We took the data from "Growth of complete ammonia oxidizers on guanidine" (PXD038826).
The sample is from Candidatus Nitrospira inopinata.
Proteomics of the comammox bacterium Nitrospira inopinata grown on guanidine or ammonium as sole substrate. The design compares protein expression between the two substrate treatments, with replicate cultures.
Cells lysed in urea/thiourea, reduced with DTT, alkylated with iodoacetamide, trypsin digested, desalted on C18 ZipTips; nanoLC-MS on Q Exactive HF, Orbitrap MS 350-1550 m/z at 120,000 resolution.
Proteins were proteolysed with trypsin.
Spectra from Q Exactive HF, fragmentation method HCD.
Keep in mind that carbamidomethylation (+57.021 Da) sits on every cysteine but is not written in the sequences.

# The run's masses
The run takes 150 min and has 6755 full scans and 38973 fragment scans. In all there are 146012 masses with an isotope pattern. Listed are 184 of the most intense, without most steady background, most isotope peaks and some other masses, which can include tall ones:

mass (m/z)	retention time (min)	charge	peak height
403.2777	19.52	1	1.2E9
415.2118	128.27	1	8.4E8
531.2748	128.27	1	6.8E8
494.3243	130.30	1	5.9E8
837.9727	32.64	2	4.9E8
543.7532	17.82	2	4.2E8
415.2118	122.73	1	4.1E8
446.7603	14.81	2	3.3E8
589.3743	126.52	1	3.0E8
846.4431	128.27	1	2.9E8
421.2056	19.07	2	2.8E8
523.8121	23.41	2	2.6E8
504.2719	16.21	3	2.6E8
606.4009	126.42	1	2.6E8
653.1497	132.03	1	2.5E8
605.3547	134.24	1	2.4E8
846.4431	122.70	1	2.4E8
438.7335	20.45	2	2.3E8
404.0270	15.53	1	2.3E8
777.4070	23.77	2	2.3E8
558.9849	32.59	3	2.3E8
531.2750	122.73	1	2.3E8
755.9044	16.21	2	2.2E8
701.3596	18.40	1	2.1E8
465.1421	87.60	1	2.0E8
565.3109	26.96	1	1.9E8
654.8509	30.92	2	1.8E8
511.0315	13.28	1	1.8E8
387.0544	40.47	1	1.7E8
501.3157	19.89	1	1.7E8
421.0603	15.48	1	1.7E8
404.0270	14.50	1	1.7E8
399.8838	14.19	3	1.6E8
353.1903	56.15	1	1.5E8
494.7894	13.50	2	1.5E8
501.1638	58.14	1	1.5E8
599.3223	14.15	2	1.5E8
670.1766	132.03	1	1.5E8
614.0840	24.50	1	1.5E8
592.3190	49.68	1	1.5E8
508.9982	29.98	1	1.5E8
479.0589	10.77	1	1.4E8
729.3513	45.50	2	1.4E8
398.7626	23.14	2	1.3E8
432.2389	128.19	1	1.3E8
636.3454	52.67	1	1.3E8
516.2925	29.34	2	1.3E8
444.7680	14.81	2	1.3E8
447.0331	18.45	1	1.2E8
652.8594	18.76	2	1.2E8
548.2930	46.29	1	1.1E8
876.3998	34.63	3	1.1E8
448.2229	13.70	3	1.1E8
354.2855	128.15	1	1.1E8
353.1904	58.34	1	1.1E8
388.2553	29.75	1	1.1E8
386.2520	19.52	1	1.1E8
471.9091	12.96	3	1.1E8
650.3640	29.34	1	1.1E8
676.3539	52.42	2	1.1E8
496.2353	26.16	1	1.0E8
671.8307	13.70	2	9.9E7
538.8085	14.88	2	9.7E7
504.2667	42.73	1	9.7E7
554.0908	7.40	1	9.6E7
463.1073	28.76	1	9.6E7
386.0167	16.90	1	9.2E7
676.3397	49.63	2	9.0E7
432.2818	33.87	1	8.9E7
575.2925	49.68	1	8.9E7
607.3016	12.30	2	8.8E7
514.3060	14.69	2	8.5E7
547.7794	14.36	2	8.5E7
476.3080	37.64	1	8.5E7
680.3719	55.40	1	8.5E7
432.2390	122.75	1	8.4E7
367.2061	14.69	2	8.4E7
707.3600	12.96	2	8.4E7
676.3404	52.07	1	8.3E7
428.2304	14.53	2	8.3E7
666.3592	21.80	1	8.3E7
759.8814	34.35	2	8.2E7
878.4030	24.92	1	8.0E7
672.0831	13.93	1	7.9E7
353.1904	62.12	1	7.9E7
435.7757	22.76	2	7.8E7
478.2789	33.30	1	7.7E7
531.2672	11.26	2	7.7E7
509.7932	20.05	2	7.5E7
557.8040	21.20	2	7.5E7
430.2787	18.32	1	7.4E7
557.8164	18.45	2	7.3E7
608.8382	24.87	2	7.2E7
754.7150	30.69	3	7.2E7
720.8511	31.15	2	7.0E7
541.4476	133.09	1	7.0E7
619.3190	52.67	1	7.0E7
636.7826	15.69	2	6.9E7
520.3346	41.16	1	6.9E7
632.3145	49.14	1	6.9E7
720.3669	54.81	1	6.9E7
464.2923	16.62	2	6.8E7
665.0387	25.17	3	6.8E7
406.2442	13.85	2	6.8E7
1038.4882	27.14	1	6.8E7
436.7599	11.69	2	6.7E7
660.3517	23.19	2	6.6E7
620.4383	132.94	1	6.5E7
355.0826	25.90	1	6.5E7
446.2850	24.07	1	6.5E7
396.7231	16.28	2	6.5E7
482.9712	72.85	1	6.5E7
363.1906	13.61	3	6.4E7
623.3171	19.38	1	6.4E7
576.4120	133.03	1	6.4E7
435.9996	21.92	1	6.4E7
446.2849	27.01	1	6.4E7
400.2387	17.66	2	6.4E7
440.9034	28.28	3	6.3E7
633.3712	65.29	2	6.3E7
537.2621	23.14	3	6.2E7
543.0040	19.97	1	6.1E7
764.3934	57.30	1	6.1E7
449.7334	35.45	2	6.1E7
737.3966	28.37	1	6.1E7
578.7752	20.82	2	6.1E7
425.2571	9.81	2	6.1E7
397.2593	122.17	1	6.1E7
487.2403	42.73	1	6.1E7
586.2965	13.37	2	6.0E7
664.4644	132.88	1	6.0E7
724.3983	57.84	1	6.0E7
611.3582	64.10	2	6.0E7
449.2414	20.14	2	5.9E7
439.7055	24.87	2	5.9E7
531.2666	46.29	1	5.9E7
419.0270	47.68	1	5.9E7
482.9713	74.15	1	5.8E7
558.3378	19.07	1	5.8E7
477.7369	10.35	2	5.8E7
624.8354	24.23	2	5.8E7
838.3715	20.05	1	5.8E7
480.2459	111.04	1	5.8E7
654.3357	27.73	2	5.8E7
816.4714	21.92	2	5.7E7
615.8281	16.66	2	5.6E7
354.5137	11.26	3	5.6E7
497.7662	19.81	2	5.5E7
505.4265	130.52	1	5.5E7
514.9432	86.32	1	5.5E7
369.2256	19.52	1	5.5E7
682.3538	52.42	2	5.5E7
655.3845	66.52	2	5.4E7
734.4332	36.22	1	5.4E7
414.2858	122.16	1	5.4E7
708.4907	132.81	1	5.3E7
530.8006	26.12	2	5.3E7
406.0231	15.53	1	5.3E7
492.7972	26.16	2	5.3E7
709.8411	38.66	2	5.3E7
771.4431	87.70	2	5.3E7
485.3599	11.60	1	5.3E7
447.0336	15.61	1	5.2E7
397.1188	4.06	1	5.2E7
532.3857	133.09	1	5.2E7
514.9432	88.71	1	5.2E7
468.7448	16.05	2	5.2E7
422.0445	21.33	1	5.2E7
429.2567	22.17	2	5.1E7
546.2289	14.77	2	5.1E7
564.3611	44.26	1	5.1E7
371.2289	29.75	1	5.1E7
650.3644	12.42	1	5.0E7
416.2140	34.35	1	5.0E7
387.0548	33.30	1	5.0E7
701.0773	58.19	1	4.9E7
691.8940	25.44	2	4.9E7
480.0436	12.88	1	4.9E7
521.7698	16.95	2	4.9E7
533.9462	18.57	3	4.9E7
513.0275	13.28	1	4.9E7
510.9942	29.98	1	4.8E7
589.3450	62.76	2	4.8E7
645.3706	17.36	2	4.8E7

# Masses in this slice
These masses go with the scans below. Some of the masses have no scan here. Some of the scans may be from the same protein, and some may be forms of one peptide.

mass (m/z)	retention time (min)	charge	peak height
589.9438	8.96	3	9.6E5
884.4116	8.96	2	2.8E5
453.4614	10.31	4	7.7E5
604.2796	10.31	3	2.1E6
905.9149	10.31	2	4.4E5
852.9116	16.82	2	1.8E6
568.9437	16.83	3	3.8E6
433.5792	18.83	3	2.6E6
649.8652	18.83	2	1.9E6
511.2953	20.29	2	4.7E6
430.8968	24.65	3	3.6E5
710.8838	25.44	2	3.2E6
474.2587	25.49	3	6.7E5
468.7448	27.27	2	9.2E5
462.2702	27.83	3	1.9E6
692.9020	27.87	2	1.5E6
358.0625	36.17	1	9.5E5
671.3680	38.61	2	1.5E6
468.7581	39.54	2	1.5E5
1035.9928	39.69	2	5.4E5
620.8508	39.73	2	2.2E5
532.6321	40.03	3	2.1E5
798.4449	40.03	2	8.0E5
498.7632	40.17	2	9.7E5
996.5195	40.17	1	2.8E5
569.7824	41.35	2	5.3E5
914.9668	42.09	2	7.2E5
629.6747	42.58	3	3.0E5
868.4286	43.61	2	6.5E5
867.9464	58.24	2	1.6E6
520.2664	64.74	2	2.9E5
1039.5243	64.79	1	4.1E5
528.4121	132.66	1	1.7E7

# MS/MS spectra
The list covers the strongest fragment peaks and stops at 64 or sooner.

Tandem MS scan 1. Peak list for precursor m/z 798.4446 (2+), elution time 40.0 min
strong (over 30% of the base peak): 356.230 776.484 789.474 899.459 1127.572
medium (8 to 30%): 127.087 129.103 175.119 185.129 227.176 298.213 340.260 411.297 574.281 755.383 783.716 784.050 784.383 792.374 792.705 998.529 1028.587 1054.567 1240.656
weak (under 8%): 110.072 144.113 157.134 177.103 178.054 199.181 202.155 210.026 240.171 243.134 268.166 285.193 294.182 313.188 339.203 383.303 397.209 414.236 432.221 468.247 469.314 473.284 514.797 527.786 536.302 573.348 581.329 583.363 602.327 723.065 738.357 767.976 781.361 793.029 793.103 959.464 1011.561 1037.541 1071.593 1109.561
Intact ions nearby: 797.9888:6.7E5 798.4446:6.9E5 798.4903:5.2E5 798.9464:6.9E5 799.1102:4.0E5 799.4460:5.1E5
ID: ALK[+43.0058]IEVPAEEVAQR, probable
Annotation:
m/z 157.13: a2
m/z 175.12: y1
m/z 185.13: b2
m/z 268.17: int VPA
m/z 339.20: b3-NH3
m/z 356.23: b3
m/z 397.21: int EVPA
m/z 414.24: int K[+43.0058]IE
m/z 469.31: b4
m/z 473.28: y4
m/z 581.33: b5-NH3
m/z 602.33: y5
m/z 899.46: y8
m/z 998.53: y9
m/z 1109.56: y10-H2O
m/z 1127.57: y10
m/z 1240.66: y11

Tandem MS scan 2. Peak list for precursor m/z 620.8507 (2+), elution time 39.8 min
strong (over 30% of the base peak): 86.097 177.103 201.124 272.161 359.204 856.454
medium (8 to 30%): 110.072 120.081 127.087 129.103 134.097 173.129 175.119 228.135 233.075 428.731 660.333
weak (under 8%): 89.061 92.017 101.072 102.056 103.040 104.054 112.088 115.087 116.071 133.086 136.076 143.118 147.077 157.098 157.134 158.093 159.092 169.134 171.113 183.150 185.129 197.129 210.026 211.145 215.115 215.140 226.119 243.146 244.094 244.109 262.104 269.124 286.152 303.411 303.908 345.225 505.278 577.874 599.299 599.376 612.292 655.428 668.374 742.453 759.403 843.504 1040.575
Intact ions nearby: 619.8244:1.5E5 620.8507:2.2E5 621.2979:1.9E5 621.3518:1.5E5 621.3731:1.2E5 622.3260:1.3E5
ID: SLALPVSVDPSR, probable
Annotation:
m/z 86.10: immonium L/I
m/z 112.09: immonium R-NH3
m/z 157.13: int LA-CO
m/z 158.09: y1-NH3
m/z 169.13: int PV-CO
m/z 173.13: a2
m/z 175.12: y1
m/z 183.15: int LP-CO
m/z 185.13: int LA
m/z 197.13: int PV
m/z 201.12: b2
m/z 211.15: int LP
m/z 272.16: b3
m/z 359.20: y3
m/z 428.73: y8++
m/z 660.33: y6
m/z 759.40: y7
m/z 856.45: y8
m/z 1040.58: y10

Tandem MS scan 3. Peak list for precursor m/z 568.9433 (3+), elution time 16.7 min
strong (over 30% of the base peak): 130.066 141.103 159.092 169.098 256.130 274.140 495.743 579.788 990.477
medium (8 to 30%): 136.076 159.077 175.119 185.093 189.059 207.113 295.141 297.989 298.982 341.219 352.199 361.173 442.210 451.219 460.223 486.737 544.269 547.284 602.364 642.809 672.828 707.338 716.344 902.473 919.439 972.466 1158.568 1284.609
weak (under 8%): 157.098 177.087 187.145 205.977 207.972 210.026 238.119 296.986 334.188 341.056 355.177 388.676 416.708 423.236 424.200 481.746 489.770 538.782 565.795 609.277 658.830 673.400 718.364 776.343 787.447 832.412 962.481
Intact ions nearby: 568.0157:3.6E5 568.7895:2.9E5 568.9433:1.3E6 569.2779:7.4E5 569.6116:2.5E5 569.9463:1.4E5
ID: ITHAGTHNSAPAWSPAS, secure
Annotation:
m/z 141.10: int AP-CO
m/z 157.10: int SP-CO
m/z 159.08: y2-H2O
m/z 159.09: immonium W
m/z 169.10: int AP
m/z 177.09: y2
m/z 185.09: int SP
m/z 187.15: a2
m/z 256.13: y3-H2O
m/z 274.14: y3
m/z 334.19: b3-H2O
m/z 352.20: b3
m/z 355.18: int PAW
m/z 361.17: y4
m/z 416.71: b8++
m/z 423.24: b4
m/z 442.21: int PAWS
m/z 451.22: b9-H2O++
m/z 460.22: b9++
m/z 486.74: b10-H2O++
m/z 495.74: b10++
m/z 544.27: b11++
m/z 579.79: b12++
m/z 672.83: b13++
m/z 707.34: b14-H2O++
m/z 716.34: b14++
m/z 718.36: b7
m/z 832.41: b8
m/z 919.44: b9
m/z 962.48: a10
m/z 972.47: b10-H2O
m/z 990.48: b10
m/z 1158.57: b12

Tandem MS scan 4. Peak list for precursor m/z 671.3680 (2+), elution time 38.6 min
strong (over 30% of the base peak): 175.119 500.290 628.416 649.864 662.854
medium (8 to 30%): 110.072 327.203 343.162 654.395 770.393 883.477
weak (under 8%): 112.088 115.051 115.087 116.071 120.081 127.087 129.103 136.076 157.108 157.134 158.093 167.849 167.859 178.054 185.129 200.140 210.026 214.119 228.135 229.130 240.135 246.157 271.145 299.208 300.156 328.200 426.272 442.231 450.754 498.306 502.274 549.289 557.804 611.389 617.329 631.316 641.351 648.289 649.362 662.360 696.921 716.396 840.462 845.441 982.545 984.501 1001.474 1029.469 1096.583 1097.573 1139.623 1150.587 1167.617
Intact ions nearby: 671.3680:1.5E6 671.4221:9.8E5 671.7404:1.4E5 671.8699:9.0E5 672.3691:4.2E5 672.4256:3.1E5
ID: [+43.0058]-ALDVLREQQAR, probable
Annotation:
m/z 112.09: immonium R-NH3
m/z 115.05: b1
m/z 157.11: y1-H2O
m/z 158.09: y1-NH3
m/z 175.12: y1
m/z 200.14: a2
m/z 228.14: b2
m/z 229.13: y2-NH3
m/z 246.16: y2
m/z 343.16: b3
m/z 442.23: b4
m/z 450.75: y7++
m/z 498.31: int VLRE
m/z 500.29: y8++
m/z 502.27: y4
m/z 549.29: y9-NH3++
m/z 557.80: y9++
m/z 631.32: y5
m/z 662.36: parent-H2O++
m/z 662.85: parent-NH3++
m/z 770.39: y6-NH3
m/z 840.46: b7
m/z 883.48: y7-NH3
m/z 982.55: y8-NH3
m/z 1096.58: b9
m/z 1097.57: y9-NH3
m/z 1139.62: a10
m/z 1150.59: b10-NH3
m/z 1167.62: b10

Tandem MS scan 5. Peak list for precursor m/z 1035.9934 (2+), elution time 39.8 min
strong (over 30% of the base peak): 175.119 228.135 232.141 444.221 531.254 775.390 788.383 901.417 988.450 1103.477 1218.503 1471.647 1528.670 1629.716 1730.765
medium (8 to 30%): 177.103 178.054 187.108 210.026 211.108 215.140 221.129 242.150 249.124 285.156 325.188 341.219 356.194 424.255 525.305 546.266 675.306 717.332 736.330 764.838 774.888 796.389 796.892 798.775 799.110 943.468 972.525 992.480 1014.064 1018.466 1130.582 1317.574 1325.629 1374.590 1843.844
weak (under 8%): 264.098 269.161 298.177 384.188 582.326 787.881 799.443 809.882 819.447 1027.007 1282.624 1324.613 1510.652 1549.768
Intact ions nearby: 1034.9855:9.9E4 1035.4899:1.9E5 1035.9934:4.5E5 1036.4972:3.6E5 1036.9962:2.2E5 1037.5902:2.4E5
ID: VQLTTGPGVDDSPSWSPDGR, secure
Annotation:
m/z 175.12: y1
m/z 211.11: b2-NH3
m/z 215.14: int LT
m/z 228.14: b2
m/z 232.14: y2
m/z 242.15: int QL
m/z 341.22: b3
m/z 424.26: b4-H2O
m/z 444.22: y4
m/z 525.31: b5-H2O
m/z 531.25: y5
m/z 582.33: b6-H2O
m/z 717.33: y6
m/z 736.33: y14++
m/z 764.84: y15++
m/z 901.42: y8
m/z 988.45: y9
m/z 1103.48: y10
m/z 1218.50: y11
m/z 1317.57: y12
m/z 1374.59: y13
m/z 1471.65: y14
m/z 1510.65: y15-H2O
m/z 1528.67: y15
m/z 1629.72: y16
m/z 1730.77: y17
m/z 1843.84: y18

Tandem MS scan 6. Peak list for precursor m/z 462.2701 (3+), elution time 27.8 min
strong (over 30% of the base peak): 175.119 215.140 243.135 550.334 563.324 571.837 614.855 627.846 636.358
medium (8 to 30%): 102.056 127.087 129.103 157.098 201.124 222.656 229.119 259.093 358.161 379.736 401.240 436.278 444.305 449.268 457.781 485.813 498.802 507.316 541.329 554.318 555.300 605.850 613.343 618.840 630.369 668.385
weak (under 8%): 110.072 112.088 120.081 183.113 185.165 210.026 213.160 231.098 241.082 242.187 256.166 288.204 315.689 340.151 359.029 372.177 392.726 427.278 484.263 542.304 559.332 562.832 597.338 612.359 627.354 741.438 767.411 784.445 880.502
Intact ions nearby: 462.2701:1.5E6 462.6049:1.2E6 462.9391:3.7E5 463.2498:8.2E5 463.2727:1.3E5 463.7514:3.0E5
ID: IEEVLK[+43.0058]ADLRR, favoured
Annotation:
m/z 102.06: immonium E
m/z 112.09: immonium R-NH3
m/z 175.12: y1
m/z 185.17: int VL-CO
m/z 201.12: int EV-CO
m/z 213.16: int VL
m/z 215.14: a2
m/z 222.66: y3++
m/z 229.12: int EV
m/z 231.10: int EE-CO
m/z 241.08: int EE-H2O
m/z 243.14: b2
m/z 259.09: int EE
m/z 315.69: y5++
m/z 340.15: int EEV-H2O
m/z 358.16: int EEV
m/z 372.18: b3
m/z 392.73: y6-NH3++
m/z 401.24: y6++
m/z 427.28: y3-NH3
m/z 444.31: y3
m/z 449.27: y7-NH3++
m/z 457.78: y7++
m/z 498.80: y8-NH3++
m/z 507.32: y8++
m/z 542.30: y4-NH3
m/z 559.33: y4
m/z 562.83: y9-H2O++
m/z 563.32: y9-NH3++
m/z 571.84: y9++
m/z 597.34: b10-NH3++
m/z 605.85: b10++
m/z 612.36: y5-H2O
m/z 613.34: y5-NH3
m/z 627.35: y10-H2O++
m/z 627.85: y10-NH3++
m/z 630.37: y5
m/z 636.36: y10++
m/z 784.45: y6-NH3

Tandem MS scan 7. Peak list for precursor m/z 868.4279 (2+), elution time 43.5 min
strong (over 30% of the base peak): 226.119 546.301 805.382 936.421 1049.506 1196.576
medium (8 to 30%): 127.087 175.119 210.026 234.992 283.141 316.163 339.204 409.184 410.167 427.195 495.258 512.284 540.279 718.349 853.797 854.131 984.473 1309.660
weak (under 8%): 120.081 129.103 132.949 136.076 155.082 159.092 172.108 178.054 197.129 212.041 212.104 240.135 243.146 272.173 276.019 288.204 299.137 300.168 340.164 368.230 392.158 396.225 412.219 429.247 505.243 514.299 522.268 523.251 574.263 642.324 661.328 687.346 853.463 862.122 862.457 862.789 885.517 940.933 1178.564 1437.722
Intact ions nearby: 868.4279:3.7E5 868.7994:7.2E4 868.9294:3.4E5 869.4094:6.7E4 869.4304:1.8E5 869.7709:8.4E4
ID: SGGPQIFLMSGDGTNVR, secure
Annotation:
m/z 120.08: immonium F
m/z 127.09: int GP-CO
m/z 155.08: int GP
m/z 175.12: y1
m/z 212.10: int GGP
m/z 226.12: int PQ
m/z 283.14: int GPQ
m/z 299.14: b4
m/z 339.20: int PQI
m/z 340.16: int GGPQ
m/z 396.23: int GPQI
m/z 409.18: b5-H2O
m/z 410.17: b5-NH3
m/z 427.20: b5
m/z 512.28: a6
m/z 522.27: b6-H2O
m/z 523.25: b6-NH3
m/z 540.28: b6
m/z 546.30: y5
m/z 661.33: y6
m/z 687.35: b7
m/z 718.35: y7
m/z 805.38: y8
m/z 936.42: y9
m/z 1049.51: y10
m/z 1178.56: y11-H2O
m/z 1196.58: y11
m/z 1309.66: y12
m/z 1437.72: y13

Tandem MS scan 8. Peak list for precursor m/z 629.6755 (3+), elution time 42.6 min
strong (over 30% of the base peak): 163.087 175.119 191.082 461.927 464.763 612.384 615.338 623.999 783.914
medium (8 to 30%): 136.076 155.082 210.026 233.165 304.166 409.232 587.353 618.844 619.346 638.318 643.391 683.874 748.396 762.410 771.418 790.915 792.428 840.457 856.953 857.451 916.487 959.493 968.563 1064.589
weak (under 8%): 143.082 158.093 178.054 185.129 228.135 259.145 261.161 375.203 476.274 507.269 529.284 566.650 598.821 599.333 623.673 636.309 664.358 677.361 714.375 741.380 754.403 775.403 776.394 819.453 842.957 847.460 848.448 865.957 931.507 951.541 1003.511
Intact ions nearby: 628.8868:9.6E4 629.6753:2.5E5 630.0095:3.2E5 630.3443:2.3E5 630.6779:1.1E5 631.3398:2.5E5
ID: [+43.0058]-FIAEGLRECRPLVQR, probable
Annotation:
m/z 158.09: y1-NH3
m/z 163.09: a1
m/z 175.12: y1
m/z 185.13: int IA
m/z 191.08: b1
m/z 228.14: int VQ
m/z 304.17: b2
m/z 375.20: b3
m/z 464.76: y7++
m/z 529.28: y8++
m/z 598.82: y9-NH3++
m/z 612.38: y5
m/z 623.67: parent-H2O+++
m/z 624.00: parent-NH3+++
m/z 638.32: b10++
m/z 683.87: y11-NH3++
m/z 748.40: y12-NH3++
m/z 783.91: b13-H2O++
m/z 792.43: y13++
m/z 840.46: y14-NH3++
m/z 856.95: b14++
m/z 857.45: b14++ iso1
m/z 931.51: a8
m/z 959.49: b8

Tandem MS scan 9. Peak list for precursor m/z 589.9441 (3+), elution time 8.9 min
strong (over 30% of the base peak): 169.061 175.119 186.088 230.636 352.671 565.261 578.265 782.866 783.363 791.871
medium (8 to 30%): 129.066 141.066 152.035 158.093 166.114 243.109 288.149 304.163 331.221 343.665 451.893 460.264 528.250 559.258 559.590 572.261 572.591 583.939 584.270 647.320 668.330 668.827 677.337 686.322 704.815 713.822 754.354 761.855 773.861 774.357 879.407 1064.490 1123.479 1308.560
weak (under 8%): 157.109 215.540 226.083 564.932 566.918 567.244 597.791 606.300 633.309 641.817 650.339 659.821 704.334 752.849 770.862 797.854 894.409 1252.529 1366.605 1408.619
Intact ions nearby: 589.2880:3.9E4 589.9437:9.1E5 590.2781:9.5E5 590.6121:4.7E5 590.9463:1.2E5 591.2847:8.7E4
ID: GQGGDAAHRVDEDERR, secure
Annotation:
m/z 157.11: y1-H2O
m/z 158.09: a2
m/z 166.11: y2++
m/z 169.06: b2-NH3
m/z 175.12: y1
m/z 186.09: b2
m/z 226.08: b3-NH3
m/z 230.64: y3++
m/z 243.11: b3
m/z 288.15: y4++
m/z 331.22: y2
m/z 343.67: y5-H2O++
m/z 352.67: y5++
m/z 460.26: y3
m/z 528.25: y14+++
m/z 583.94: parent-H2O+++
m/z 584.27: parent-NH3+++
m/z 597.79: y9-NH3++
m/z 606.30: y9++
m/z 633.31: y10-NH3++
m/z 641.82: y10++
m/z 668.33: y11-H2O++
m/z 668.83: y11-NH3++
m/z 677.34: y11++
m/z 686.32: y5-H2O
m/z 704.33: y5
m/z 754.35: y13-H2O++
m/z 782.87: y14-H2O++
m/z 783.36: y14-NH3++
m/z 791.87: y14++
m/z 1064.49: b11
m/z 1308.56: b13

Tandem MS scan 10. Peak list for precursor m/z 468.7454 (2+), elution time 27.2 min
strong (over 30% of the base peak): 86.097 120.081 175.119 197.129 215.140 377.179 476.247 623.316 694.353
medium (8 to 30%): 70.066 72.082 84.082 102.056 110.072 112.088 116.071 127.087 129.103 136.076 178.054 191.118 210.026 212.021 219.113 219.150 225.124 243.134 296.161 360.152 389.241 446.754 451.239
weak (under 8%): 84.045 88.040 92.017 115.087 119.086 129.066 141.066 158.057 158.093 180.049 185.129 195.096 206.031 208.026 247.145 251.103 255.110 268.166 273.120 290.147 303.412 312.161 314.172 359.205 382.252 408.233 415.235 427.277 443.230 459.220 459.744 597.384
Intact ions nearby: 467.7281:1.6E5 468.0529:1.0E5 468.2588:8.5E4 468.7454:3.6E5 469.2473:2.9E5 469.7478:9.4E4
ID: ELAFVSDR, secure
Annotation:
m/z 72.08: immonium V
m/z 84.05: immonium E-H2O
m/z 86.10: immonium L/I
m/z 88.04: immonium D
m/z 102.06: a1
m/z 112.09: immonium R-NH3
m/z 120.08: immonium F
m/z 158.09: y1-NH3
m/z 175.12: y1
m/z 185.13: int LA
m/z 191.12: int AF-CO
m/z 215.14: a2
m/z 219.11: int AF
m/z 219.15: int FV-CO
m/z 225.12: b2-H2O
m/z 243.13: b2
m/z 247.15: int FV
m/z 273.12: y2-NH3
m/z 290.15: y2
m/z 296.16: b3-H2O
m/z 312.16: y5++
m/z 314.17: b3
m/z 360.15: y3-NH3
m/z 377.18: y3
m/z 443.23: b4-H2O
m/z 459.22: y4-NH3
m/z 459.74: parent-H2O++
m/z 476.25: y4
m/z 623.32: y5
m/z 694.35: y6

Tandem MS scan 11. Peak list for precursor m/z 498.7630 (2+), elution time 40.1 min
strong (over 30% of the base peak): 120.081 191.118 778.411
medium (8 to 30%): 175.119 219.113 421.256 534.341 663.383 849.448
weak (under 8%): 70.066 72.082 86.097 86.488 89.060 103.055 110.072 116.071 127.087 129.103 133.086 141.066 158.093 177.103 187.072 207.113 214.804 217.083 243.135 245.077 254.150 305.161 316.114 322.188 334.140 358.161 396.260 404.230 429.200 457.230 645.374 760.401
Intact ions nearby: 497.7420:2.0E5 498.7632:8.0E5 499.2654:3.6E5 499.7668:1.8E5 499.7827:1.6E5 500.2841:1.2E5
ID: FADELVFR, secure
Annotation:
m/z 72.08: immonium V
m/z 86.10: immonium L/I
m/z 120.08: immonium F
m/z 158.09: y1-NH3
m/z 175.12: y1
m/z 187.07: int AD
m/z 191.12: a2
m/z 217.08: int DE-CO
m/z 219.11: b2
m/z 243.14: int EL
m/z 245.08: int DE
m/z 305.16: y2-NH3
m/z 316.11: int ADE
m/z 322.19: y2
m/z 334.14: b3
m/z 358.16: int DEL
m/z 404.23: y3-NH3
m/z 421.26: y3
m/z 429.20: int ADEL
m/z 457.23: int DELV
m/z 534.34: y4
m/z 645.37: y5-H2O
m/z 663.38: y5
m/z 760.40: y6-H2O
m/z 778.41: y6
m/z 849.45: y7

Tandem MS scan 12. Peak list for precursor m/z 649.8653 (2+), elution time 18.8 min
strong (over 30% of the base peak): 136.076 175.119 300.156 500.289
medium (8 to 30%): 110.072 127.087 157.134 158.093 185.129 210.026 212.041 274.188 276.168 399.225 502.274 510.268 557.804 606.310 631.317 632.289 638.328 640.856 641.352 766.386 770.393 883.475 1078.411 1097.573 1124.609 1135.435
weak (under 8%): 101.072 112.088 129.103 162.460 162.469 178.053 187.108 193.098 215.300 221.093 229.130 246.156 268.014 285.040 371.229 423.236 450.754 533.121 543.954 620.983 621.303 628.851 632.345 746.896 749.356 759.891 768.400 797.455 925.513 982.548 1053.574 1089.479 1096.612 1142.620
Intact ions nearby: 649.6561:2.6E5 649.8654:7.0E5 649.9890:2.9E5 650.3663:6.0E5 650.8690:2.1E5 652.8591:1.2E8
Relative to scan 4, this peptide measures about 43.01 Da lighter. Recurring here: that scan's y1, y2, y4, y5, y7++, y8++ and y9++. Shifted by that mass: scan 4's b2 to 185.13, b3 to 300.16, b4 to 399.23, b7 to 797.46, b9 to 1053.57.
ID: ALDVLREQQAR, secure
Annotation:
m/z 101.07: immonium Q
m/z 112.09: immonium R-NH3
m/z 157.13: a2
m/z 158.09: y1-NH3
m/z 175.12: y1
m/z 185.13: b2
m/z 229.13: y2-NH3
m/z 246.16: y2
m/z 300.16: b3
m/z 371.23: a4
m/z 399.23: b4
m/z 450.75: y7++
m/z 500.29: y8++
m/z 502.27: y4
m/z 557.80: y9++
m/z 631.32: y5
m/z 640.86: parent-H2O++
m/z 641.35: parent-NH3++
m/z 770.39: y6-NH3
m/z 797.46: b7
m/z 883.48: y7-NH3
m/z 925.51: b8
m/z 982.55: y8-NH3
m/z 1053.57: b9
m/z 1096.61: a10
m/z 1097.57: y9-NH3
m/z 1124.61: b10

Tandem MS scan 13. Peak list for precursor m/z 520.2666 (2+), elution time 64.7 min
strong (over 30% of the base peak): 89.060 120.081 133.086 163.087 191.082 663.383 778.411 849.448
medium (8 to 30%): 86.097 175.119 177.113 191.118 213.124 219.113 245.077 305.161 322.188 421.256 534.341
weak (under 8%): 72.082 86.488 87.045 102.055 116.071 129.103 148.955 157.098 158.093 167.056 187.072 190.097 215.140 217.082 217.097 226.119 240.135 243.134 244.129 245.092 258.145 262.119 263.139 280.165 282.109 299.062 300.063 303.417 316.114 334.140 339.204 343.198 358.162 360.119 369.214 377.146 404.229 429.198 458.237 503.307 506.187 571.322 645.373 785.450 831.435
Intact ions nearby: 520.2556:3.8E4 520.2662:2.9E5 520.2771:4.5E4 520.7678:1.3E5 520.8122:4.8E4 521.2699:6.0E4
Relative to scan 11, this peptide measures about 43.01 Da heavier. Shared peaks include scan 11's y1, y2, y3, y4, y5, y6 and y7. Moved by the same mass: scan 11's b2 to 262.12, b3 to 377.15.
ID: [+43.0058]-FADELVFR, probable
Annotation:
m/z 72.08: immonium V
m/z 86.10: immonium L/I
m/z 102.06: immonium E
m/z 120.08: immonium F
m/z 158.09: y1-NH3
m/z 163.09: a1
m/z 175.12: y1
m/z 187.07: int AD
m/z 191.08: b1
m/z 215.14: int EL-CO
m/z 217.08: int DE-CO
m/z 243.13: int EL
m/z 245.08: int DE
m/z 262.12: b2
m/z 305.16: y2-NH3
m/z 316.11: int ADE
m/z 322.19: y2
m/z 358.16: int DEL
m/z 377.15: b3
m/z 404.23: y3-NH3
m/z 421.26: y3
m/z 429.20: int ADEL
m/z 506.19: b4
m/z 534.34: y4
m/z 645.37: y5-H2O
m/z 663.38: y5
m/z 778.41: y6
m/z 831.44: y7-H2O
m/z 849.45: y7

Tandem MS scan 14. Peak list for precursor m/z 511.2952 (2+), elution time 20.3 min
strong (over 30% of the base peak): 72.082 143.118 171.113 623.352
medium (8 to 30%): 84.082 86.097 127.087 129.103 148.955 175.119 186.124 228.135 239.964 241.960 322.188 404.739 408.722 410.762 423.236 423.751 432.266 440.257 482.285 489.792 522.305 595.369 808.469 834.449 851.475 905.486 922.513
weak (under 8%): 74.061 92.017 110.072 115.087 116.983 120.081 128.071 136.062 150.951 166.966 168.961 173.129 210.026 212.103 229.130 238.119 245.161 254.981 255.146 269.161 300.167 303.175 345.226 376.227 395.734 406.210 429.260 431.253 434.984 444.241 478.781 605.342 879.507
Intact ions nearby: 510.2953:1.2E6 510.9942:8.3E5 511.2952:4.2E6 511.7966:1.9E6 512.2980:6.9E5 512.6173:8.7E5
ID: VAGK[+43.0058]TVTFR, favoured / [+43.0058]-VAGKTVTFR, outside chance
Annotation (first sequence):
m/z 72.08: immonium V
m/z 74.06: immonium T
m/z 120.08: immonium F
m/z 143.12: a2
m/z 171.11: b2
m/z 175.12: y1
m/z 228.14: b3
m/z 229.13: int GK[+43.0058]
m/z 300.17: int AGK[+43.0058]
m/z 303.18: y5-H2O++
m/z 322.19: y2
m/z 406.21: y3-NH3
m/z 423.24: y3
m/z 522.31: y4
m/z 605.34: y5-H2O
m/z 623.35: y5
m/z 834.45: y7-NH3
m/z 851.48: y7
m/z 905.49: y8-NH3
m/z 922.51: y8

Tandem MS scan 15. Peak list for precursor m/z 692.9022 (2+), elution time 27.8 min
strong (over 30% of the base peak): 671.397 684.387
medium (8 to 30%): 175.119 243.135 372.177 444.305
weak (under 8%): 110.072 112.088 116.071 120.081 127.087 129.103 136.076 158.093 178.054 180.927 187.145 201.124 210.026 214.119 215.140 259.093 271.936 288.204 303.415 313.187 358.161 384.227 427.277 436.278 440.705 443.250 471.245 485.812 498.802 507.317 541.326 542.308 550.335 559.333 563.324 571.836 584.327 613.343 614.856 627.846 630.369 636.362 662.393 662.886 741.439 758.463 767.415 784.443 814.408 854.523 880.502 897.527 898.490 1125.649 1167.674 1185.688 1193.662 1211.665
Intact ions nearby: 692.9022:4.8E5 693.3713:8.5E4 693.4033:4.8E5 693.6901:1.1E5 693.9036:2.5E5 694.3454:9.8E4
ID: IEEVLK[+43.0058]ADLRR, probable
Annotation:
m/z 112.09: immonium R-NH3
m/z 158.09: y1-NH3
m/z 175.12: y1
m/z 215.14: a2
m/z 243.14: b2
m/z 259.09: int EE
m/z 358.16: int EEV
m/z 372.18: b3
m/z 427.28: y3-NH3
m/z 443.25: a4
m/z 444.31: y3
m/z 471.25: b4
m/z 498.80: y8-NH3++
m/z 507.32: y8++
m/z 541.33: y4-H2O
m/z 542.31: y4-NH3
m/z 559.33: y4
m/z 563.32: y9-NH3++
m/z 571.84: y9++
m/z 584.33: b5
m/z 613.34: y5-NH3
m/z 627.85: y10-NH3++
m/z 630.37: y5
m/z 636.36: y10++
m/z 684.39: parent-NH3++
m/z 784.44: y6-NH3
m/z 897.53: y7-NH3
m/z 1125.65: y9-NH3
m/z 1193.66: b10-NH3

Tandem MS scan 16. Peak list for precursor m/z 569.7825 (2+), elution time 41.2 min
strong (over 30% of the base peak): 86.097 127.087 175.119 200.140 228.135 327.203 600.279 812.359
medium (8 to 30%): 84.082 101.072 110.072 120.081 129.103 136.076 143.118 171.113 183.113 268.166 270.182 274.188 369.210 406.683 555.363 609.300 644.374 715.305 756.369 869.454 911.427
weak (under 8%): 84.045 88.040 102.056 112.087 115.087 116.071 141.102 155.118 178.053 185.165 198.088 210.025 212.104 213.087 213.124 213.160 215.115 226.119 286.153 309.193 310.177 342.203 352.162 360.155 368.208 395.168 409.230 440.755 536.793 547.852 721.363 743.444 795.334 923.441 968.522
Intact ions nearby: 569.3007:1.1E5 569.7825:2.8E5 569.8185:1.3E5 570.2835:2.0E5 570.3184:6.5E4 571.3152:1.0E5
ID: NLVPDFYDR, secure
Annotation:
m/z 86.10: immonium L/I
m/z 88.04: immonium D
m/z 112.09: immonium R-NH3
m/z 120.08: immonium F
m/z 136.08: immonium Y
m/z 175.12: y1
m/z 185.17: int LV-CO
m/z 200.14: a2
m/z 213.09: int PD
m/z 213.16: int LV
m/z 228.14: b2
m/z 309.19: b3-H2O
m/z 310.18: b3-NH3
m/z 327.20: b3
m/z 360.16: int PDF
m/z 406.68: y6++
m/z 600.28: y4
m/z 715.31: y5
m/z 795.33: y6-NH3
m/z 812.36: y6
m/z 911.43: y7

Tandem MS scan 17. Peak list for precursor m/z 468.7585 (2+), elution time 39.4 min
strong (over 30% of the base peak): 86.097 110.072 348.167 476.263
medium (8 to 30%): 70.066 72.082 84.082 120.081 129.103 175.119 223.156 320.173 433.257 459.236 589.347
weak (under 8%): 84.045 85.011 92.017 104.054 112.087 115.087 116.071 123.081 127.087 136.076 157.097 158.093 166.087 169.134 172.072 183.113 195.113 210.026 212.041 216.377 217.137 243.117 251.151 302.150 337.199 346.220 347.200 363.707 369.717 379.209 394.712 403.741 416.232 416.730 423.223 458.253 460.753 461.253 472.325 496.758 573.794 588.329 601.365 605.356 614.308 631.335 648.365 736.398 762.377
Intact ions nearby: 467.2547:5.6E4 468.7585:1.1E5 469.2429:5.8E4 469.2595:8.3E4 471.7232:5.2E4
ID: [-17.0265]-QVHIPGFR, secure
Annotation:
m/z 70.07: immonium P
m/z 72.08: immonium V
m/z 84.05: a1
m/z 86.10: immonium L/I
m/z 110.07: immonium H
m/z 112.09: immonium R-NH3
m/z 120.08: immonium F
m/z 158.09: y1-NH3
m/z 175.12: y1
m/z 183.11: a2
m/z 223.16: int HI-CO
m/z 251.15: int HI
m/z 302.15: int PGF
m/z 320.17: a3
m/z 348.17: b3
m/z 363.71: y6++
m/z 379.21: y3
m/z 433.26: a4
m/z 458.25: y4-H2O
m/z 459.24: y4-NH3
m/z 461.25: b4
m/z 476.26: y4
m/z 589.35: y5

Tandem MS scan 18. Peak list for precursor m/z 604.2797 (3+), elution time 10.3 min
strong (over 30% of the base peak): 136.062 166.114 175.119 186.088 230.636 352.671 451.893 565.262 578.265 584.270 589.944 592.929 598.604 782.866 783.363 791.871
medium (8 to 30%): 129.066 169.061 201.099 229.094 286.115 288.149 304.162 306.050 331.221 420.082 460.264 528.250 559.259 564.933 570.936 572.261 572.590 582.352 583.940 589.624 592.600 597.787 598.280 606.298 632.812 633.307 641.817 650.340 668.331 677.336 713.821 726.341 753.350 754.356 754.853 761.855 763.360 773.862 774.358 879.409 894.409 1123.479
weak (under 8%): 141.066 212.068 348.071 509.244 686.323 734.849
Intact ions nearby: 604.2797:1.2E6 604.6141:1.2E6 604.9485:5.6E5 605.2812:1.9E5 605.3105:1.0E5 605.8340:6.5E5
Against scan 9, this peptide measures about 43.01 Da heavier. The peaks in common include scan 9's y3++, y4++, y5++, y9++, y10++, y11++, y14++ and y14+++. Moved by the same mass: scan 9's b2 to 229.09, b3 to 286.12.
ID: [+43.0058]-GQGGDAAHRVDEDERR, probable
Annotation:
m/z 166.11: y2++
m/z 175.12: y1
m/z 186.09: int QG
m/z 201.10: a2
m/z 212.07: b2-NH3
m/z 229.09: b2
m/z 230.64: y3++
m/z 286.12: b3
m/z 288.15: y4++
m/z 331.22: y2
m/z 352.67: y5++
m/z 460.26: y3
m/z 509.24: y13+++
m/z 528.25: y14+++
m/z 570.94: y15+++
m/z 597.79: y9-NH3++
m/z 598.28: parent-H2O+++
m/z 598.60: parent-NH3+++
m/z 606.30: y9++
m/z 632.81: y10-H2O++
m/z 633.31: y10-NH3++
m/z 641.82: y10++
m/z 668.33: y11-H2O++
m/z 677.34: y11++
m/z 686.32: y5-H2O
m/z 726.34: y12-NH3++
m/z 734.85: y12++
m/z 754.36: y13-H2O++
m/z 754.85: y13-NH3++
m/z 763.36: y13++
m/z 782.87: y14-H2O++
m/z 783.36: y14-NH3++
m/z 791.87: y14++

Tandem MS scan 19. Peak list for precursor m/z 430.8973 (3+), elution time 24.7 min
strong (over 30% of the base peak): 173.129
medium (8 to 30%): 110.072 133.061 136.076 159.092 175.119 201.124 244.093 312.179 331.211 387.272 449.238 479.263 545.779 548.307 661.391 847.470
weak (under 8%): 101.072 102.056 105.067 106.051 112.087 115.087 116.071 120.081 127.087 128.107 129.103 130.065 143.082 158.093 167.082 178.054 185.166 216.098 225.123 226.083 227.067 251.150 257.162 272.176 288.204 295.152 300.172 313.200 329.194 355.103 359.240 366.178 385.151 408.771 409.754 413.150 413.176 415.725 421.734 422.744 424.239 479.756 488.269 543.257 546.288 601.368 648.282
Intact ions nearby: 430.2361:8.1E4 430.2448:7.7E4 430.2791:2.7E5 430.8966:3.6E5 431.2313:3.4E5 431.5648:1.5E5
ID: SIDQWLVHHR, secure
Annotation:
m/z 101.07: immonium Q
m/z 110.07: immonium H
m/z 112.09: immonium R-NH3
m/z 158.09: y1-NH3
m/z 159.09: immonium W
m/z 173.13: a2
m/z 175.12: y1
m/z 201.12: b2
m/z 216.10: int DQ-CO
m/z 225.12: y3++
m/z 244.09: int DQ
m/z 272.18: int WL-CO
m/z 295.15: y2-NH3
m/z 300.17: int WL
m/z 312.18: y2
m/z 415.73: y6-NH3++
m/z 424.24: y6++
m/z 449.24: y3
m/z 479.76: y7-NH3++
m/z 488.27: y7++
m/z 543.26: int IDQW
m/z 545.78: y8++
m/z 548.31: y4
m/z 661.39: y5
m/z 847.47: y6

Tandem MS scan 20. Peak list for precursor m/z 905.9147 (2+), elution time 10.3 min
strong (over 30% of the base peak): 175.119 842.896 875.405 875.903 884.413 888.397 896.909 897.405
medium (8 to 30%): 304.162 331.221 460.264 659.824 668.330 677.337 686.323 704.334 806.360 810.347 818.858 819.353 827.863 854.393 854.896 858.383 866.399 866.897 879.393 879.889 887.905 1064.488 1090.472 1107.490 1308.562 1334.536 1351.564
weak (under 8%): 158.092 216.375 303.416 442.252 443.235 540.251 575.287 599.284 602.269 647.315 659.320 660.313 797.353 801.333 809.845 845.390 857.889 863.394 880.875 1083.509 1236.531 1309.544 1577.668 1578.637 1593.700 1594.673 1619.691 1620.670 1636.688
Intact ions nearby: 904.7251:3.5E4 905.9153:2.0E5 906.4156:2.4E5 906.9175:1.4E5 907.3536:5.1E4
ID: [+43.0058]-GQGGDAAHRVDEDERR, outside chance
Annotation:
m/z 158.09: y1-NH3
m/z 175.12: y1
m/z 331.22: y2
m/z 442.25: y3-H2O
m/z 443.24: y3-NH3
m/z 460.26: y3
m/z 575.29: y4
m/z 668.33: y11-H2O++
m/z 677.34: y11++
m/z 686.32: y5-H2O
m/z 704.33: y5
m/z 809.85: b15-H2O++
m/z 810.35: b15-NH3++
m/z 818.86: b15++
m/z 819.35: y6
m/z 896.91: parent-H2O++
m/z 897.41: parent-NH3++
m/z 1090.47: b11-NH3
m/z 1107.49: b11
m/z 1236.53: b12
m/z 1334.54: b13-NH3
m/z 1351.56: b13
m/z 1619.69: b15-NH3

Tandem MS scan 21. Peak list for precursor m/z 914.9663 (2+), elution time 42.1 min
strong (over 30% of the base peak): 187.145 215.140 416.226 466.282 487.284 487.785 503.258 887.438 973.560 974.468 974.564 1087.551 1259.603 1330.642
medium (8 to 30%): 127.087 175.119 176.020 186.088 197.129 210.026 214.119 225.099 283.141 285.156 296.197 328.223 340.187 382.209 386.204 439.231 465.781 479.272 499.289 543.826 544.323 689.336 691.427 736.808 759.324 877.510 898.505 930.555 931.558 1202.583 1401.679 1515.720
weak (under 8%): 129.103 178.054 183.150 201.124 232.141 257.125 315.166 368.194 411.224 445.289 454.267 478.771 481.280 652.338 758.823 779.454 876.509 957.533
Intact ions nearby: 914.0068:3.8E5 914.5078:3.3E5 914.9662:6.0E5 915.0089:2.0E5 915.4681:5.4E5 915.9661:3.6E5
ID: LTVNAAGDLSPTWSPSGR, secure
Annotation:
m/z 175.12: y1
m/z 186.09: int NA
m/z 187.15: a2
m/z 197.13: b2-H2O
m/z 201.12: int TV
m/z 214.12: int VN
m/z 215.14: b2
m/z 232.14: y2
m/z 257.13: int NAA
m/z 285.16: int VNA
m/z 296.20: b3-H2O
m/z 315.17: int TVN
m/z 386.20: int TVNA
m/z 411.22: b4-NH3
m/z 416.23: y4
m/z 481.28: b5-H2O
m/z 499.29: b5
m/z 503.26: y5
m/z 689.34: y6
m/z 887.44: y8
m/z 974.47: y9
m/z 1087.55: y10
m/z 1202.58: y11
m/z 1259.60: y12
m/z 1330.64: y13
m/z 1401.68: y14
m/z 1515.72: y15

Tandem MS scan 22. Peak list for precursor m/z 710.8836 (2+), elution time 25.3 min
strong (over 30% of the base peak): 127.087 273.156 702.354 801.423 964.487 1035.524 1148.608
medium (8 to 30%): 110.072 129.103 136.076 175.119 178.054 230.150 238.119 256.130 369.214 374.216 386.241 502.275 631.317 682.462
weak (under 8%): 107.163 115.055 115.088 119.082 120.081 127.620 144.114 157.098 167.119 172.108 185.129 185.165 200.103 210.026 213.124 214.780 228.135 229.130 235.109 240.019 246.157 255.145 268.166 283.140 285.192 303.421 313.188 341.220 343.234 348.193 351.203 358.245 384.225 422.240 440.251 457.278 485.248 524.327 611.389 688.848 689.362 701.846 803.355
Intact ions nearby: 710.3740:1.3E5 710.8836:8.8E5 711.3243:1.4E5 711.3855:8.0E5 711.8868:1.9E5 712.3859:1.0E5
ID: TK[+43.0058]IAYVAEQGAAR, probable
Annotation:
m/z 136.08: immonium Y
m/z 175.12: y1
m/z 185.13: int IA
m/z 200.10: int GAA
m/z 229.13: y2-NH3
m/z 235.11: int AY
m/z 246.16: y2
m/z 255.15: b2-H2O
m/z 256.13: b2-NH3
m/z 273.16: b2
m/z 285.19: int K[+43.0058]I
m/z 348.19: int IAY
m/z 351.20: b6-H2O++
m/z 358.25: a3
m/z 369.21: b3-NH3
m/z 374.22: y4
m/z 386.24: b3
m/z 440.25: b4-NH3
m/z 457.28: b4
m/z 485.25: y5-NH3
m/z 502.28: y5
m/z 631.32: y6
m/z 702.35: y7
m/z 801.42: y8
m/z 964.49: y9
m/z 1035.52: y10
m/z 1148.61: y11

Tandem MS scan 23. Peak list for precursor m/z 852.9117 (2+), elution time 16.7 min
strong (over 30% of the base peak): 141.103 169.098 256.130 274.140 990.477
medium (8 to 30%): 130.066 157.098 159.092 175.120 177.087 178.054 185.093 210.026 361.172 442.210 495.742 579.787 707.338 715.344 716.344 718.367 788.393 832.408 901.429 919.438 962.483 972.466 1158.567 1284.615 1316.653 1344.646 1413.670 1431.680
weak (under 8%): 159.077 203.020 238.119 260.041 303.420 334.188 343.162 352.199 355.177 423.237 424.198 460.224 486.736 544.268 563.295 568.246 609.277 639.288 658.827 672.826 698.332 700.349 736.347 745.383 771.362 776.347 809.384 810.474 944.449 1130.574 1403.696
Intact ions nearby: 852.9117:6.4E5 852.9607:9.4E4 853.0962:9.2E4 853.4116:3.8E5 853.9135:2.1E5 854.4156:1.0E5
The same neutral mass as scan 3, at another charge and at about the same time. Shared peaks include scan 3's b11++, b12, b12++, b13++, b14++, y2, y3 and y4.
ID: ITHAGTHNSAPAWSPAS, secure
Annotation:
m/z 141.10: int AP-CO
m/z 157.10: int SP-CO
m/z 159.08: y2-H2O
m/z 159.09: immonium W
m/z 169.10: int AP
m/z 177.09: y2
m/z 185.09: int SP
m/z 256.13: y3-H2O
m/z 274.14: y3
m/z 334.19: b3-H2O
m/z 343.16: y4-H2O
m/z 352.20: b3
m/z 355.18: int PAW
m/z 361.17: y4
m/z 423.24: b4
m/z 442.21: int PAWS
m/z 460.22: b9++
m/z 486.74: b10-H2O++
m/z 495.74: b10++
m/z 544.27: b11++
m/z 563.30: b6-H2O
m/z 579.79: b12++
m/z 672.83: b13++
m/z 700.35: b7-H2O
m/z 707.34: b14-H2O++
m/z 715.34: y7
m/z 716.34: b14++
m/z 718.37: b7
m/z 832.41: b8
m/z 901.43: b9-H2O
m/z 919.44: b9
m/z 962.48: a10
m/z 972.47: b10-H2O
m/z 990.48: b10
m/z 1130.57: a12
m/z 1158.57: b12
m/z 1316.65: a13
m/z 1344.65: b13
m/z 1413.67: b14-H2O
m/z 1431.68: b14

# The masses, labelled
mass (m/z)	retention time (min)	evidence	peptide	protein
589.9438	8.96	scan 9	GQGGDAAHRVDEDERR	tig
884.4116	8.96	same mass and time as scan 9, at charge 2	GQGGDAAHRVDEDERR	tig
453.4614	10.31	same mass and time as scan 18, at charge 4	[+43.0058]-GQGGDAAHRVDEDERR	tig
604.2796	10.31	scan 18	[+43.0058]-GQGGDAAHRVDEDERR	tig
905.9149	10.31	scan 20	[+43.0058]-GQGGDAAHRVDEDERR (only a guess)	tig, if the peptide is right
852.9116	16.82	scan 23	ITHAGTHNSAPAWSPAS	TolB protein, periplasmic protein involved in the tonb-independent uptake of group A colicins (A0A0S4KRE9)
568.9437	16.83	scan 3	ITHAGTHNSAPAWSPAS	TolB protein, periplasmic protein involved in the tonb-independent uptake of group A colicins (A0A0S4KRE9)
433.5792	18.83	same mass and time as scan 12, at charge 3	ALDVLREQQAR	tig
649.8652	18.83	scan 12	ALDVLREQQAR	tig
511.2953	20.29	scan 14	VAGK[+43.0058]TVTFR (site uncertain)	tig
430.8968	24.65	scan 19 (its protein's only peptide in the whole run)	SIDQWLVHHR	Transcriptional regulator, LysR family (A0A0S4KQ38) (rests on one peptide)
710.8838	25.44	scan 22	TK[+43.0058]IAYVAEQGAAR	TolB protein, periplasmic protein involved in the tonb-independent uptake of group A colicins (A0A0S4KRE9)
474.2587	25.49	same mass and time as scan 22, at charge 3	TK[+43.0058]IAYVAEQGAAR	TolB protein, periplasmic protein involved in the tonb-independent uptake of group A colicins (A0A0S4KRE9)
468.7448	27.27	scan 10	ELAFVSDR	TolB protein, periplasmic protein involved in the tonb-independent uptake of group A colicins (A0A0S4KRE9)
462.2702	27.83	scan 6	IEEVLK[+43.0058]ADLRR (uncertain)	TolB protein, periplasmic protein involved in the tonb-independent uptake of group A colicins (A0A0S4KRE9), if the peptide is right
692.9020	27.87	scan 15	IEEVLK[+43.0058]ADLRR	TolB protein, periplasmic protein involved in the tonb-independent uptake of group A colicins (A0A0S4KRE9)
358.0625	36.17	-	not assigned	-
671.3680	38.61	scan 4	[+43.0058]-ALDVLREQQAR	tig
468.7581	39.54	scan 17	[-17.0265]-QVHIPGFR	tig
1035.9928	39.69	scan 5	VQLTTGPGVDDSPSWSPDGR	TolB protein, periplasmic protein involved in the tonb-independent uptake of group A colicins (A0A0S4KRE9)
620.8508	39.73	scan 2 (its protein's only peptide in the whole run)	SLALPVSVDPSR	DNA binding HTH domain-containing protein (A0A0S4KQG6) (rests on one peptide)
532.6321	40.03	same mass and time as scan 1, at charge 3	ALK[+43.0058]IEVPAEEVAQR	tig
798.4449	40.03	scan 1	ALK[+43.0058]IEVPAEEVAQR	tig
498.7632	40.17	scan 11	FADELVFR	TolB protein, periplasmic protein involved in the tonb-independent uptake of group A colicins (A0A0S4KRE9)
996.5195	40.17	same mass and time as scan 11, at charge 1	FADELVFR	TolB protein, periplasmic protein involved in the tonb-independent uptake of group A colicins (A0A0S4KRE9)
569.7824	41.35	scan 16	NLVPDFYDR	tig
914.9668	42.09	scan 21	LTVNAAGDLSPTWSPSGR	TolB protein, periplasmic protein involved in the tonb-independent uptake of group A colicins (A0A0S4KRE9)
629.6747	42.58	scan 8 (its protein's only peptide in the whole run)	[+43.0058]-FIAEGLRECRPLVQR	putA (rests on one peptide)
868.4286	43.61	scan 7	SGGPQIFLMSGDGTNVR	TolB protein, periplasmic protein involved in the tonb-independent uptake of group A colicins (A0A0S4KRE9)
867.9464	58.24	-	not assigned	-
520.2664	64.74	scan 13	[+43.0058]-FADELVFR	TolB protein, periplasmic protein involved in the tonb-independent uptake of group A colicins (A0A0S4KRE9)
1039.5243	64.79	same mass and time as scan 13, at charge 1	[+43.0058]-FADELVFR	TolB protein, periplasmic protein involved in the tonb-independent uptake of group A colicins (A0A0S4KRE9)
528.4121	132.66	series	probably an ethoxylated polymer, in a series with steps of C2H4O	-

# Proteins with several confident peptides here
- Scans 1, 4, 9, 12, 14, 16, 17 and 18: 6 peptides of Trigger factor (tig, A0A0S4KS71, Candidatus Nitrospira). These scans cover residues 14-27, 38-45, 69-77, 145-155, 235-243 and 333-348 of its 438 residues. Scan 20 may belong here too.
- Scans 3, 5, 7, 10, 11, 13, 15, 21, 22 and 23: 8 peptides of TolB protein, periplasmic protein involved in the tonb-independent uptake of group A colicins (NITINOP_1947, A0A0S4KRE9, Candidatus Nitrospira). These scans cover residues 65-75, 163-170, 180-192, 296-338, 383-402 and 429-445 of its 445 residues. Scan 6 may belong here too.